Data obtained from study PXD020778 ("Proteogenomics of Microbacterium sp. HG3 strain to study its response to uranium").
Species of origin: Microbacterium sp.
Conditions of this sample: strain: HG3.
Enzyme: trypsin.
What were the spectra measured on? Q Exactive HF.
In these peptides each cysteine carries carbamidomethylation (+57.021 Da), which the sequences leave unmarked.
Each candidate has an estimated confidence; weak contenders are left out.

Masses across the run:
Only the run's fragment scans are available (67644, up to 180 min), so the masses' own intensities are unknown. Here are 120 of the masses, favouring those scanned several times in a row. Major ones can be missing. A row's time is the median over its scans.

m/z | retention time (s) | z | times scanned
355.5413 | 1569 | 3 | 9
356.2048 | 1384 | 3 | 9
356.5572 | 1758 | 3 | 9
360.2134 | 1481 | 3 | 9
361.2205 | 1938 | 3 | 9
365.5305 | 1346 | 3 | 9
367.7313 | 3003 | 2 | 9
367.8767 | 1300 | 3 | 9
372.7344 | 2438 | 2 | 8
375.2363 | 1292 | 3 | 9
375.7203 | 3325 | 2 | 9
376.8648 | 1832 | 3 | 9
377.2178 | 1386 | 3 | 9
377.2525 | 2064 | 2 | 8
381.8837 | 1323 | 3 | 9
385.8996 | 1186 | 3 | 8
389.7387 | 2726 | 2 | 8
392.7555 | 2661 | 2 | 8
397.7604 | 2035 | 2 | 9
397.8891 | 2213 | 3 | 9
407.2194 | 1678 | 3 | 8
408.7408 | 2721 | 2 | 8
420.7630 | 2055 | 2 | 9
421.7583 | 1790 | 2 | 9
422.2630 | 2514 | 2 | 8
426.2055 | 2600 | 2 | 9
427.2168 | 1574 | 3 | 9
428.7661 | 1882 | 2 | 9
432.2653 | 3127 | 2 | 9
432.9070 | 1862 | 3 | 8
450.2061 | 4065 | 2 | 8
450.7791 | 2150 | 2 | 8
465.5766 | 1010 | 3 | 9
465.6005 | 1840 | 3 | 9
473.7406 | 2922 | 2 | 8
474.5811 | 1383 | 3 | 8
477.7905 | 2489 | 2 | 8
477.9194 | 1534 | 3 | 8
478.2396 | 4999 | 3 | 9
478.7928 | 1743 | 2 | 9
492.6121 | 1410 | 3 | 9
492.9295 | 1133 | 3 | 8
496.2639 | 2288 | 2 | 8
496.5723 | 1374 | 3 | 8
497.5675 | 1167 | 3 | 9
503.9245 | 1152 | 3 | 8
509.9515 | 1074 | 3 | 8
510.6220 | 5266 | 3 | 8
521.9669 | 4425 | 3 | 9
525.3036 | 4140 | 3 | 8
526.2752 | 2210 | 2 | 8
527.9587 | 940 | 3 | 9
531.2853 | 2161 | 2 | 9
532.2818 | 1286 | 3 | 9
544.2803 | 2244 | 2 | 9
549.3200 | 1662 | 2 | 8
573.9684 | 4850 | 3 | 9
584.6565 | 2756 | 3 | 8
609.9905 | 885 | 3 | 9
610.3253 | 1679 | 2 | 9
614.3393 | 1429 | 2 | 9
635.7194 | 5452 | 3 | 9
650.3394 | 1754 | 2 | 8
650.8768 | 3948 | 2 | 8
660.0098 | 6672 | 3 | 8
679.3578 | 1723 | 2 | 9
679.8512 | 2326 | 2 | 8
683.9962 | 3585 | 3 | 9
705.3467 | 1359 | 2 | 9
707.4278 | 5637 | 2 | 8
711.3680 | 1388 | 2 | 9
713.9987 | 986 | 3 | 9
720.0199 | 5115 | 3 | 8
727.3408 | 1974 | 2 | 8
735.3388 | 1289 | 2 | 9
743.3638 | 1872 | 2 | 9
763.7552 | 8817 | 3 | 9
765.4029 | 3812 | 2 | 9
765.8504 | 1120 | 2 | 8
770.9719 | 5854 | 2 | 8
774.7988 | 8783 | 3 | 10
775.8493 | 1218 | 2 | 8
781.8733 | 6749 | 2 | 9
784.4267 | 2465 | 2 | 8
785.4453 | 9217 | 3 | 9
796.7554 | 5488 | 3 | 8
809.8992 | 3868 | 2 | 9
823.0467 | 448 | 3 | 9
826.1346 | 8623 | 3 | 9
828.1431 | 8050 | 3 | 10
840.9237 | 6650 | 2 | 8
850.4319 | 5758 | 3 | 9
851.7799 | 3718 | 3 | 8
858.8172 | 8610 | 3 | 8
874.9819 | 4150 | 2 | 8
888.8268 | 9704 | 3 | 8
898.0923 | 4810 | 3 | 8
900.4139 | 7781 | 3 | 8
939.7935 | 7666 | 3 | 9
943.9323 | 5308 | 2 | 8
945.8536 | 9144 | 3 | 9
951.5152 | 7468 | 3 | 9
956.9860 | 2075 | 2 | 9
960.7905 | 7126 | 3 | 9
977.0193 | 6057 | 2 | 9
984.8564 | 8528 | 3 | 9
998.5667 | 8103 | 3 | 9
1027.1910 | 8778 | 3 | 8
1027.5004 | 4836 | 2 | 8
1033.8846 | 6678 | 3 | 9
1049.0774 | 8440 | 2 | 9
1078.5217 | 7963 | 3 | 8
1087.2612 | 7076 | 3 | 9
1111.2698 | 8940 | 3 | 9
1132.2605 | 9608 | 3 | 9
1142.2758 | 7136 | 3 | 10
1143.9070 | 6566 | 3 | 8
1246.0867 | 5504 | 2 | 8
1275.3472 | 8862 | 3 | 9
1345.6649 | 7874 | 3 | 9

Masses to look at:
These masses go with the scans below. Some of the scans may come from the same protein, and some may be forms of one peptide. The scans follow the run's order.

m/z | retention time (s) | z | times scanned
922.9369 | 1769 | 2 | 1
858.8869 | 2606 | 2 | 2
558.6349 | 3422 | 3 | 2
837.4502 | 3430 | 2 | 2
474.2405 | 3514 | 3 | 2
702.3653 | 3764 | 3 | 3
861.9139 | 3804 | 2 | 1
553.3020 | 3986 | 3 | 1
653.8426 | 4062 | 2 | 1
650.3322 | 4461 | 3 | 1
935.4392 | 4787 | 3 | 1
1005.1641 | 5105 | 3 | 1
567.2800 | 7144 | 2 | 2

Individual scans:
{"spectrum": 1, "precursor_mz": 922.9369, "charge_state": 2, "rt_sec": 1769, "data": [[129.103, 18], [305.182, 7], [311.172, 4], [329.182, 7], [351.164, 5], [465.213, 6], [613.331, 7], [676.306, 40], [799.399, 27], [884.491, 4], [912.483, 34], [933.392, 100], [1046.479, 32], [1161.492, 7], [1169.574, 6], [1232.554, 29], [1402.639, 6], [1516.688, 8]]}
Suggested sequence: KAENGLADIPCPNCGTK (confident, 99%)
Source protein: Glycine--tRNA ligase (NMQ05_16380, A0ACD4B4R8, Microbacterium maritypicum)
Peaks accounted for:
* 129.10 = y1-H2O+
* 305.18 = y3+
* 311.17 = b3-H2O+
* 329.18 = b3+
* 465.21 = y4+
* 613.33 = b6+
* 676.31 = y6+
* 799.40 = b8+
* 912.48 = b9+
* 933.39 = y8+
* 1046.48 = y9+
* 1161.49 = y10+
* 1169.57 = b11+
* 1232.55 = y11+
* 1402.64 = y13+
* 1516.69 = y14+

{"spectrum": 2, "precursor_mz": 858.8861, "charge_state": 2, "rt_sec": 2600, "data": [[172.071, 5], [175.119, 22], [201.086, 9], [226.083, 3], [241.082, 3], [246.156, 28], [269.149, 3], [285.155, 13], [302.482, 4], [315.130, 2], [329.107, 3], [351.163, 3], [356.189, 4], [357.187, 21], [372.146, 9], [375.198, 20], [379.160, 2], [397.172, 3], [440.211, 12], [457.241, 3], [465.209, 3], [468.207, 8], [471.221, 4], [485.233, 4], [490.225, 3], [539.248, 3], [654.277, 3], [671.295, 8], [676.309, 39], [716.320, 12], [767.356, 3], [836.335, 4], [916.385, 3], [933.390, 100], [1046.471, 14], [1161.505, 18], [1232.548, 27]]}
Relative to scan 1, this peptide measures about 128.10 Da lighter. The peaks in common include scan 1's y4+, y6+, y8+, y9+, y10+ and y11+. Moved by the same mass: scan 1's b3+ to 201.09 (b2+ here), b6+ to 485.23 (b5+ here), b8+ to 671.30 (b7+ here).
Suggested sequence: AENGLADIPCPNCGTK (confident, 99%)
Source protein: Glycine--tRNA ligase (NMQ05_16380, A0ACD4B4R8, Microbacterium maritypicum)
Peaks accounted for:
* 172.07 = int. NG
* 201.09 = b2+
* 285.16 = int. NGL
* 315.13 = b3+
* 356.19 = int. NGLA
* 372.15 = b4+
* 457.24 = a5+
* 465.21 = y4+
* 468.21 = b5-NH3+
* 485.23 = b5+
* 539.25 = b6-NH3+
* 654.28 = b7-NH3+
* 671.30 = b7+
* 676.31 = y6+
* 767.36 = b8-NH3+
* 836.34 = y7+
* 933.39 = y8+
* 1046.47 = y9+
* 1161.51 = y10+
* 1232.55 = y11+

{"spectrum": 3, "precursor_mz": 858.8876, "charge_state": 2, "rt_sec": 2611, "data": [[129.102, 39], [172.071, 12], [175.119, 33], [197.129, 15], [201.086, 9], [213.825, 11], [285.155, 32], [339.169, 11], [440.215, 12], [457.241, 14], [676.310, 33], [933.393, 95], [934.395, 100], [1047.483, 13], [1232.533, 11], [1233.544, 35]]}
Same precursor as scan 2 and at about the same time. Recurring here: that scan's b2+, y6+, y8+ and y11+.
Suggested sequence: AENGLADIPCPNCGTK (fairly confident, 90%)
Source protein: Glycine--tRNA ligase (NMQ05_16380, A0ACD4B4R8, Microbacterium maritypicum)
Peaks accounted for:
* 129.10 = y1-H2O+
* 201.09 = b2+
* 285.16 = int. NGL
* 676.31 = y6+
* 933.39 = y8+
* 934.40 = y8+ isotope
* 1232.53 = y11+

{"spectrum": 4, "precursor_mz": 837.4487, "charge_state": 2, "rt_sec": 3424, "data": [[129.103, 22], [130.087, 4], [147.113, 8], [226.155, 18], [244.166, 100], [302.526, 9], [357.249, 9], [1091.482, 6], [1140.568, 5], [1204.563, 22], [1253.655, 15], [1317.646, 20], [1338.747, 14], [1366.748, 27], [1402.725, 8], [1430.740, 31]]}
Suggested sequence: GRGDM(+15.99)VGLDSSIILPK (fairly confident, 90%)
Source protein: Glycine--tRNA ligase (NMQ05_16380, A0ACD4B4R8, Microbacterium maritypicum)
Peaks accounted for:
* 129.10 = y1-H2O+
* 130.09 = y1-NH3+
* 147.11 = y1+
* 226.16 = y2-H2O+
* 244.17 = y2+
* 357.25 = y3+
* 1091.48 = b11+
* 1140.57 = b12-CH4SO+
* 1204.56 = b12+
* 1253.66 = b13-CH4SO+
* 1317.65 = b13+
* 1430.74 = b14+

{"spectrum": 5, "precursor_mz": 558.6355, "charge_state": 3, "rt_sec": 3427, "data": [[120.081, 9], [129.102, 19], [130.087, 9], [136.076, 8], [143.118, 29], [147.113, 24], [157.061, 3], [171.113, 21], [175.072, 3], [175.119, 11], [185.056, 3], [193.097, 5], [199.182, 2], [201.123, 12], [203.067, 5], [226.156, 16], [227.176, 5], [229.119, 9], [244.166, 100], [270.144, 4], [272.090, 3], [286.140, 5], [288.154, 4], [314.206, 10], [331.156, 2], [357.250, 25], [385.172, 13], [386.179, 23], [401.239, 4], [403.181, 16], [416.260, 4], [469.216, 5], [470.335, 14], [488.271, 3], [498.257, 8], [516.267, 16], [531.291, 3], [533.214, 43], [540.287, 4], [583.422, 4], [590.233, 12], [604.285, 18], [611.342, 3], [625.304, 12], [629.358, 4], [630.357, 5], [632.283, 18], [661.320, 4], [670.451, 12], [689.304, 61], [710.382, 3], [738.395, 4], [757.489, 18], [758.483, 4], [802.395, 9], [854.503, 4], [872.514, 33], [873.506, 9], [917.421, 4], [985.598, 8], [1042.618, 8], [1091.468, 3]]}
The same neutral mass as scan 4, at another charge and at about the same time. The peaks in common include scan 4's y1+, y2+ and y3+.
Suggested sequence: GRGDM(+15.99)VGLDSSIILPK (confident, 99%)
Source protein: Glycine--tRNA ligase (NMQ05_16380, A0ACD4B4R8, Microbacterium maritypicum)
Peaks accounted for:
* 129.10 = y1-H2O+
* 130.09 = y1-NH3+
* 143.12 = int. GL-CO
* 147.11 = y1+
* 157.06 = int. SS-H2O
* 171.11 = int. GL
* 175.07 = int. SS
* 185.06 = int. DS-H2O
* 199.18 = int. II-CO
* 201.12 = int. SI
* 203.07 = int. DS
* 226.16 = y2-H2O+
* 227.18 = int. II
* 229.12 = int. LD
* 244.17 = y2+
* 270.14 = int. SSI-H2O
* 286.14 = int. GLD
* 288.15 = int. SSI
* 314.21 = int. SII
* 357.25 = y3+
* 386.18 = b4+
* 401.24 = int. SSII
* 403.18 = int. LDSS
* 469.22 = b5-CH4SO+
* 470.34 = y4+
* 533.21 = b5+
* 583.42 = y5+
* 604.29 = a6+
* 625.30 = b7-CH4SO+
* 632.28 = b6+
* 670.45 = y6+
* 689.30 = b7+
* 738.40 = b8-CH4SO+
* 757.49 = y7+
* 802.40 = b8+
* 854.50 = y8-H2O+
* 872.51 = y8+
* 917.42 = b9+
* 985.60 = y9+
* 1042.62 = y10+

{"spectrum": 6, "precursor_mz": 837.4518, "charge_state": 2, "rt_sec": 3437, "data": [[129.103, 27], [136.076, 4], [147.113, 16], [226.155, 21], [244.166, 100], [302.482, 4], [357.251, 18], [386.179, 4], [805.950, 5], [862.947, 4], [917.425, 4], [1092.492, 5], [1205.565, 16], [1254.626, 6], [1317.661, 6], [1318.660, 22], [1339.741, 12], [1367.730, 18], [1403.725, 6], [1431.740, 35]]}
The same neutral mass as scan 5, in a different charge state and at about the same time. The peaks in common include that scan's b4+, b9+, y1+, y2+ and y3+.
Suggested sequence: GRGDM(+15.99)VGLDSSIILPK (fairly confident, 90%)
Source protein: Glycine--tRNA ligase (NMQ05_16380, A0ACD4B4R8, Microbacterium maritypicum)
Peaks accounted for:
* 129.10 = y1-H2O+
* 147.11 = y1+
* 226.16 = y2-H2O+
* 244.17 = y2+
* 357.25 = y3+
* 386.18 = b4+
* 917.43 = b9+
* 1317.66 = b13+
* 1339.74 = y13-CH4SO+

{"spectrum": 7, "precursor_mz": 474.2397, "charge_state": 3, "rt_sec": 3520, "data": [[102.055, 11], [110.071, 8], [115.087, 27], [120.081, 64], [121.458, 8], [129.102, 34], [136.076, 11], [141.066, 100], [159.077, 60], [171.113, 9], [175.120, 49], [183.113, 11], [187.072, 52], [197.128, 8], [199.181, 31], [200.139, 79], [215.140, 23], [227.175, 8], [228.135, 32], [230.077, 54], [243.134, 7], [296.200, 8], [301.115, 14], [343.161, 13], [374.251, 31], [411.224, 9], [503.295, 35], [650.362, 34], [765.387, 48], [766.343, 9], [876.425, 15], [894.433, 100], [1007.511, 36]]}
Suggested sequence: ADNLIEDFEARK (confident, 99%)
Source protein: Glycine--tRNA ligase (NMQ05_16380, A0ACD4B4R8, Microbacterium maritypicum)
Peaks accounted for:
* 102.06 = imm(E)
* 120.08 = imm(F)
* 129.10 = y1-H2O+
* 159.08 = a2+
* 187.07 = b2+
* 199.18 = int. LI-CO
* 200.14 = int. NL-CO
* 215.14 = int. IE-CO
* 227.18 = int. LI
* 228.14 = int. NL
* 230.08 = int. DN
* 243.13 = int. IE
* 301.12 = b3+
* 343.16 = int. DNL
* 374.25 = y3+
* 503.30 = y4+
* 650.36 = y5+
* 765.39 = y6+
* 876.43 = y7-H2O+
* 894.43 = y7+
* 1007.51 = y8+

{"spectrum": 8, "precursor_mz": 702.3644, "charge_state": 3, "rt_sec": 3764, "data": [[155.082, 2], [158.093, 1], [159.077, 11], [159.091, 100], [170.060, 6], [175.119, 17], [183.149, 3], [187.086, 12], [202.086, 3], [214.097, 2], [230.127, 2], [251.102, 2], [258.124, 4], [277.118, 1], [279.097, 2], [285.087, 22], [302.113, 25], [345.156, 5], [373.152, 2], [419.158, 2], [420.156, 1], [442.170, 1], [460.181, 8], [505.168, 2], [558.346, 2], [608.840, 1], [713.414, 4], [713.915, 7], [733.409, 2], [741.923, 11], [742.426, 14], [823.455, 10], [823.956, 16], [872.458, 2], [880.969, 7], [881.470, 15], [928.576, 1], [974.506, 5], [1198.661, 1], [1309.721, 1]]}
Suggested sequence: SAWDYGPLGTELKENIRR (fairly confident, 90%)
Source protein: Glycine--tRNA ligase (NMQ05_16380, A0ACD4B4R8, Microbacterium maritypicum)
Peaks accounted for:
* 155.08 = int. GP
* 158.09 = y1-NH3+
* 159.08 = b2+
* 159.09 = imm(W)
* 175.12 = y1+
* 230.13 = int. AW-CO
* 251.10 = int. DY-CO
* 258.12 = int. AW
* 279.10 = int. DY
* 302.11 = int. WD
* 345.16 = b3+
* 373.15 = int. AWD
* 442.17 = b4-H2O+
* 460.18 = b4+
* 558.35 = y4+
* 713.41 = y12++
* 713.92 = y12++ isotope
* 733.41 = y13-NH3++
* 741.92 = y13++
* 742.43 = y13++ isotope
* 823.46 = y14++
* 823.96 = y14++ isotope
* 872.46 = y15-NH3++
* 880.97 = y15++
* 928.58 = y7+
* 1198.66 = y10-NH3+

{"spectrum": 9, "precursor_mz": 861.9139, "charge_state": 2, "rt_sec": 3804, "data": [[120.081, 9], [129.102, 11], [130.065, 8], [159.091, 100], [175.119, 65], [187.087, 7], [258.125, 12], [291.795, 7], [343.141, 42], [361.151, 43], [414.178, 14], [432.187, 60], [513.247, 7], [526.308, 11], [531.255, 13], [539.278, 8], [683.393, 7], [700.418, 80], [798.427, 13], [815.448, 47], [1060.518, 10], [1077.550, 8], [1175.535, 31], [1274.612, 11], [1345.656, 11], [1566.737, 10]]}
Suggested sequence: SSWAVDFDDAGAIGRR (fairly confident, 90%)
Source protein: Glycine--tRNA ligase (NMQ05_16380, A0ACD4B4R8, Microbacterium maritypicum)
Peaks accounted for:
* 120.08 = imm(F)
* 159.09 = imm(W)
* 175.12 = y1+
* 258.13 = int. WA
* 343.14 = b3-H2O+
* 361.15 = b3+
* 414.18 = b4-H2O+
* 432.19 = b4+
* 513.25 = b5-H2O+
* 531.26 = b5+
* 539.28 = y10++
* 683.39 = y7-NH3+
* 700.42 = y7+
* 798.43 = y8-NH3+
* 815.45 = y8+
* 1060.52 = y10-NH3+
* 1077.55 = y10+
* 1175.54 = y11-NH3+
* 1274.61 = y12-NH3+
* 1345.66 = y13-NH3+

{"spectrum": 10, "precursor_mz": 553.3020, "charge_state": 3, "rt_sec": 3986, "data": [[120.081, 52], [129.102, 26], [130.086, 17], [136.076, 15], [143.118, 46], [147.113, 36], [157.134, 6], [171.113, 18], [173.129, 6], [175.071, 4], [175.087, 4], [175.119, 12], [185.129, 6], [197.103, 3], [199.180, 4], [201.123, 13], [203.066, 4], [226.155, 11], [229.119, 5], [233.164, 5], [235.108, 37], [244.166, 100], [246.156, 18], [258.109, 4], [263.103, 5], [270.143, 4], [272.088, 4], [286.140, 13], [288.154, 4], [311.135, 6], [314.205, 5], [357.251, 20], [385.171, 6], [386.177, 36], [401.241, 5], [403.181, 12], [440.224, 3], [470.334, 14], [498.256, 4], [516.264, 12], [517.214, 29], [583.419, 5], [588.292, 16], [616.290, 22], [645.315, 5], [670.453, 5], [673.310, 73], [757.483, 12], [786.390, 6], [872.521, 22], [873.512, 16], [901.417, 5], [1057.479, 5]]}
Against scan 4, this peptide measures about 16.00 Da lighter. Recurring here: scan 4's y1+, y2+ and y3+.
Suggested sequence: GRGDMVGLDSSIILPK (confident, 99%)
Source protein: Glycine--tRNA ligase (NMQ05_16380, A0ACD4B4R8, Microbacterium maritypicum)
Peaks accounted for:
* 129.10 = y1-H2O+
* 130.09 = y1-NH3+
* 143.12 = int. GL-CO
* 147.11 = y1+
* 171.11 = int. GL
* 173.13 = int. SI-CO
* 175.07 = int. SS
* 197.10 = b2-NH3+
* 201.12 = int. SI
* 203.07 = int. DS
* 226.16 = y2-H2O+
* 229.12 = int. LD
* 244.17 = y2+
* 270.14 = int. SSI-H2O
* 286.14 = int. GLD
* 288.15 = int. SSI
* 357.25 = y3+
* 386.18 = b4+
* 401.24 = int. SSII
* 403.18 = int. LDSS
* 470.33 = y4+
* 517.21 = b5+
* 583.42 = y5+
* 588.29 = a6+
* 616.29 = b6+
* 645.32 = a7+
* 670.45 = y6+
* 673.31 = b7+
* 757.48 = y7+
* 786.39 = b8+
* 872.52 = y8+
* 901.42 = b9+
* 1057.48 = b11-H2O+

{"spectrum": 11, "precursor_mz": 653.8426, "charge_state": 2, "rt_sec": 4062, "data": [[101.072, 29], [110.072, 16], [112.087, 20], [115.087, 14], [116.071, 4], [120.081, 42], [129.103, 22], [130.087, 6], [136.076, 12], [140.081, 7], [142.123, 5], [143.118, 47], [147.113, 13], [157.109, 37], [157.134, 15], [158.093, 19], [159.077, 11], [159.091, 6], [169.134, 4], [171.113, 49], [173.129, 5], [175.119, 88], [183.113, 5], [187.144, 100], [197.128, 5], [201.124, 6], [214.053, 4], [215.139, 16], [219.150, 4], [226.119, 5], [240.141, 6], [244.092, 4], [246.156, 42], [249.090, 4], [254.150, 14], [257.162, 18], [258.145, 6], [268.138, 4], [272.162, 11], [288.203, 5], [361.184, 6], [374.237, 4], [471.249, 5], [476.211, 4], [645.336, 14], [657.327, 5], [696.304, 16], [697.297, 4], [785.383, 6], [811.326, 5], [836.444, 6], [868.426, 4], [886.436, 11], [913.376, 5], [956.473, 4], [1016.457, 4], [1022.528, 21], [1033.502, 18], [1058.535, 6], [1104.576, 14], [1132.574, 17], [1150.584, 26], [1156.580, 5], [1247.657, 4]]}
Suggested sequence: RQWWQTFVR (confident, 99%)
Source protein: Glycine--tRNA ligase (NMQ05_16380, A0ACD4B4R8, Microbacterium maritypicum)
Peaks accounted for:
* 101.07 = imm(Q)
* 112.09 = imm(R-NH3)
* 120.08 = imm(F)
* 157.11 = y1-H2O+
* 158.09 = y1-NH3+
* 159.09 = imm(W)
* 175.12 = y1+
* 257.16 = y2-NH3+
* 268.14 = b2-NH3+
* 471.25 = b3+
* 645.34 = p-NH3++
* 657.33 = b4+
* 785.38 = b5+
* 836.44 = y6+
* 868.43 = b6-H2O+
* 886.44 = b6+
* 1022.53 = y7+
* 1033.50 = b7+
* 1104.58 = a8+
* 1132.57 = b8+
* 1150.58 = y8+

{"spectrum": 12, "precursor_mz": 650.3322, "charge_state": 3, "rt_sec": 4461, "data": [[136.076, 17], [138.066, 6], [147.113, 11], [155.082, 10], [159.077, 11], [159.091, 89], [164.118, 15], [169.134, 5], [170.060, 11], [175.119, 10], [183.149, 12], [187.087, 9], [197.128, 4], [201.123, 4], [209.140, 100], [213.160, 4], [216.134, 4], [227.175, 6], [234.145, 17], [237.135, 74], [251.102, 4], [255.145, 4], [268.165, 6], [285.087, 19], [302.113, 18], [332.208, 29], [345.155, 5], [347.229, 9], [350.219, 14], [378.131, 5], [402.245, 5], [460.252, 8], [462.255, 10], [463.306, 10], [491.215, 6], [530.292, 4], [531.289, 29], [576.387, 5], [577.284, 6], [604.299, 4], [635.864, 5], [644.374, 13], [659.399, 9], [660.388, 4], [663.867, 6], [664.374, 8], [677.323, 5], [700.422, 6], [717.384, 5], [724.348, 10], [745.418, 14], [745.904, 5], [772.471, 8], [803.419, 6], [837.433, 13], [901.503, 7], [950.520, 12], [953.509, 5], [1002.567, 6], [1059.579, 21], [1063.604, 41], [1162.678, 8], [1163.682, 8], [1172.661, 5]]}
Against scan 8, the neutral mass is about 156.10 Da lighter. Recurring here: scan 8's b2+, b3+ and y1+. Moved by the same mass, divided by the ion's charge: scan 8's y4+ to 402.25 (y3+ here), y7+ to 772.47 (y6+ here), y13++ to 663.87 (y12++ here), y14++ to 745.42 (y13++ here).
Suggested sequence: SAWDYGPLGTELKENIR (confident, 98%)
Source protein: Glycine--tRNA ligase (NMQ05_16380, A0ACD4B4R8, Microbacterium maritypicum)
Peaks accounted for:
* 136.08 = imm(Y)
* 159.08 = b2+
* 159.09 = imm(W)
* 175.12 = y1+
* 268.17 = int. GPL
* 345.16 = b3+
* 402.25 = y3+
* 530.29 = y9++
* 531.29 = y4+
* 663.87 = y12++
* 664.37 = y12++ isotope
* 745.42 = y13++
* 772.47 = y6+
* 901.50 = y7+
* 1002.57 = y8+
* 1059.58 = y9+
* 1172.66 = y10+
Looks chimeric with: HVLIIFDDLSK, 2+, precursor 650.37. Ions: y1+ 147.11, y2+ 234.15, b2+ 237.14, y3+ 347.23, b3+ 350.22, y4+ 462.26, b4+ 463.31, b5+ 576.39, y5+ 577.28, y6+ 724.35, y7+ 837.43, y8+ 950.52, b8+ 953.51, y9+ 1063.60, y10+ 1162.68

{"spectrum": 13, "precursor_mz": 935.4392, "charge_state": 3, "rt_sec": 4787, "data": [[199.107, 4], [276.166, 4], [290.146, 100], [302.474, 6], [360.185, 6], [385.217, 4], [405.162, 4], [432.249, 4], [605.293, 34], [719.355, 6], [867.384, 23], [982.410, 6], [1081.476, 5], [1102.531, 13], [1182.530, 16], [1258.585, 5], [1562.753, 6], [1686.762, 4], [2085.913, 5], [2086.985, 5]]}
Suggested sequence: YRRQDEIGTPFCVTVDFDSLDDR (fairly confident, 90%)
Source protein: Glycine--tRNA ligase (NMQ05_16380, A0ACD4B4R8, Microbacterium maritypicum)
Peaks accounted for:
* 199.11 = int. TP
* 290.15 = y2+
* 360.19 = b5++
* 405.16 = int. PFC
* 605.29 = y5+
* 719.36 = b5+
* 867.38 = y7+
* 982.41 = y8+
* 1081.48 = y9+
* 1102.53 = b9-NH3+
* 1182.53 = y10+
* 2085.91 = y18+

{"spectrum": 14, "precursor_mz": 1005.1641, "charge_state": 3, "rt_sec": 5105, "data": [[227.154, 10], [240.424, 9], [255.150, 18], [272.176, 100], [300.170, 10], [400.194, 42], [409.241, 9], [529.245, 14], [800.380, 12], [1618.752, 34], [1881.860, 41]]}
Suggested sequence: RQDEIGTPFCVTVDFDSLDDRAVTVR with an M+2 precursor (tentative, 60%) or other (tentative, 40%)
Source protein: Glycine--tRNA ligase (NMQ05_16380, A0ACD4B4R8, Microbacterium maritypicum), if the peptide is right
Peaks accounted for:
* 400.19 = b3+
* 529.25 = b4+
* 800.38 = b7+
* 1618.75 = b14+

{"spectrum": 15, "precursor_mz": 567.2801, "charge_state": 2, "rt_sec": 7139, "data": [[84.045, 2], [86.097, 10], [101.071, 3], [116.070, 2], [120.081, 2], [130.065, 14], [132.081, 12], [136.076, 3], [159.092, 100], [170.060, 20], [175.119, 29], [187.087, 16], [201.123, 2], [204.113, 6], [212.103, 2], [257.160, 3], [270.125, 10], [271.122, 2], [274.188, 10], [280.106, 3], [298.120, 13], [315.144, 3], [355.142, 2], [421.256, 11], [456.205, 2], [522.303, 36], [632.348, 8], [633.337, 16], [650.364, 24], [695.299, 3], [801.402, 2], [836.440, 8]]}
Compared with scan 11, this peptide measures about 173.12 Da lighter. Recurring here: scan 11's y1+ and y6+. Shifted by that mass: that scan's b3+ to 298.12 (b2+ here).
Suggested sequence: (-17.03)-QWWQTFVR (confident, 99%)
Source protein: Glycine--tRNA ligase (NMQ05_16380, A0ACD4B4R8, Microbacterium maritypicum)
Peaks accounted for:
* 84.05 = a1+
* 101.07 = imm(Q)
* 120.08 = imm(F)
* 159.09 = imm(W)
* 175.12 = y1+
* 257.16 = y2-NH3+
* 270.13 = a2+
* 274.19 = y2+
* 280.11 = b2-H2O+
* 298.12 = b2+
* 315.14 = int. WQ
* 421.26 = y3+
* 456.21 = a3+
* 522.30 = y4+
* 632.35 = y5-H2O+
* 633.34 = y5-NH3+
* 650.36 = y5+
* 695.30 = b5-H2O+
* 836.44 = y6+

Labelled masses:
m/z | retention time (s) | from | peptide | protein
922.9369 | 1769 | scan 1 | KAENGLADIPCPNCGTK | Glycine--tRNA ligase (A0ACD4B4R8)
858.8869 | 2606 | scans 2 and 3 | AENGLADIPCPNCGTK | Glycine--tRNA ligase (A0ACD4B4R8)
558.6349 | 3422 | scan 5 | GRGDM(+15.99)VGLDSSIILPK | Glycine--tRNA ligase (A0ACD4B4R8)
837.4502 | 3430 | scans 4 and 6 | GRGDM(+15.99)VGLDSSIILPK | Glycine--tRNA ligase (A0ACD4B4R8)
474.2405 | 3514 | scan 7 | ADNLIEDFEARK | Glycine--tRNA ligase (A0ACD4B4R8)
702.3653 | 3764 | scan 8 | SAWDYGPLGTELKENIRR | Glycine--tRNA ligase (A0ACD4B4R8)
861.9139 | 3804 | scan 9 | SSWAVDFDDAGAIGRR | Glycine--tRNA ligase (A0ACD4B4R8)
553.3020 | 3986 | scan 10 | GRGDMVGLDSSIILPK | Glycine--tRNA ligase (A0ACD4B4R8)
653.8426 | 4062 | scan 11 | RQWWQTFVR | Glycine--tRNA ligase (A0ACD4B4R8)
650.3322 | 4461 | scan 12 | SAWDYGPLGTELKENIR | Glycine--tRNA ligase (A0ACD4B4R8)
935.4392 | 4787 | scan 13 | YRRQDEIGTPFCVTVDFDSLDDR | Glycine--tRNA ligase (A0ACD4B4R8)
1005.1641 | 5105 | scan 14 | RQDEIGTPFCVTVDFDSLDDRAVTVR with an M+2 precursor (uncertain) | Glycine--tRNA ligase (A0ACD4B4R8), if the peptide is right
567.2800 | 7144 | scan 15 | (-17.03)-QWWQTFVR | Glycine--tRNA ligase (A0ACD4B4R8)

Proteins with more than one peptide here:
- Scans 1, 2, 3, 4, 5, 6, 7, 8, 9, 10, 11, 12, 13 and 15: 10 peptides of Glycine--tRNA ligase (NMQ05_16380, A0ACD4B4R8, Microbacterium maritypicum). These scans cover residues 32-73, 101-112, 115-131 and 392-430 of its 461 residues. Scan 14 may belong here too.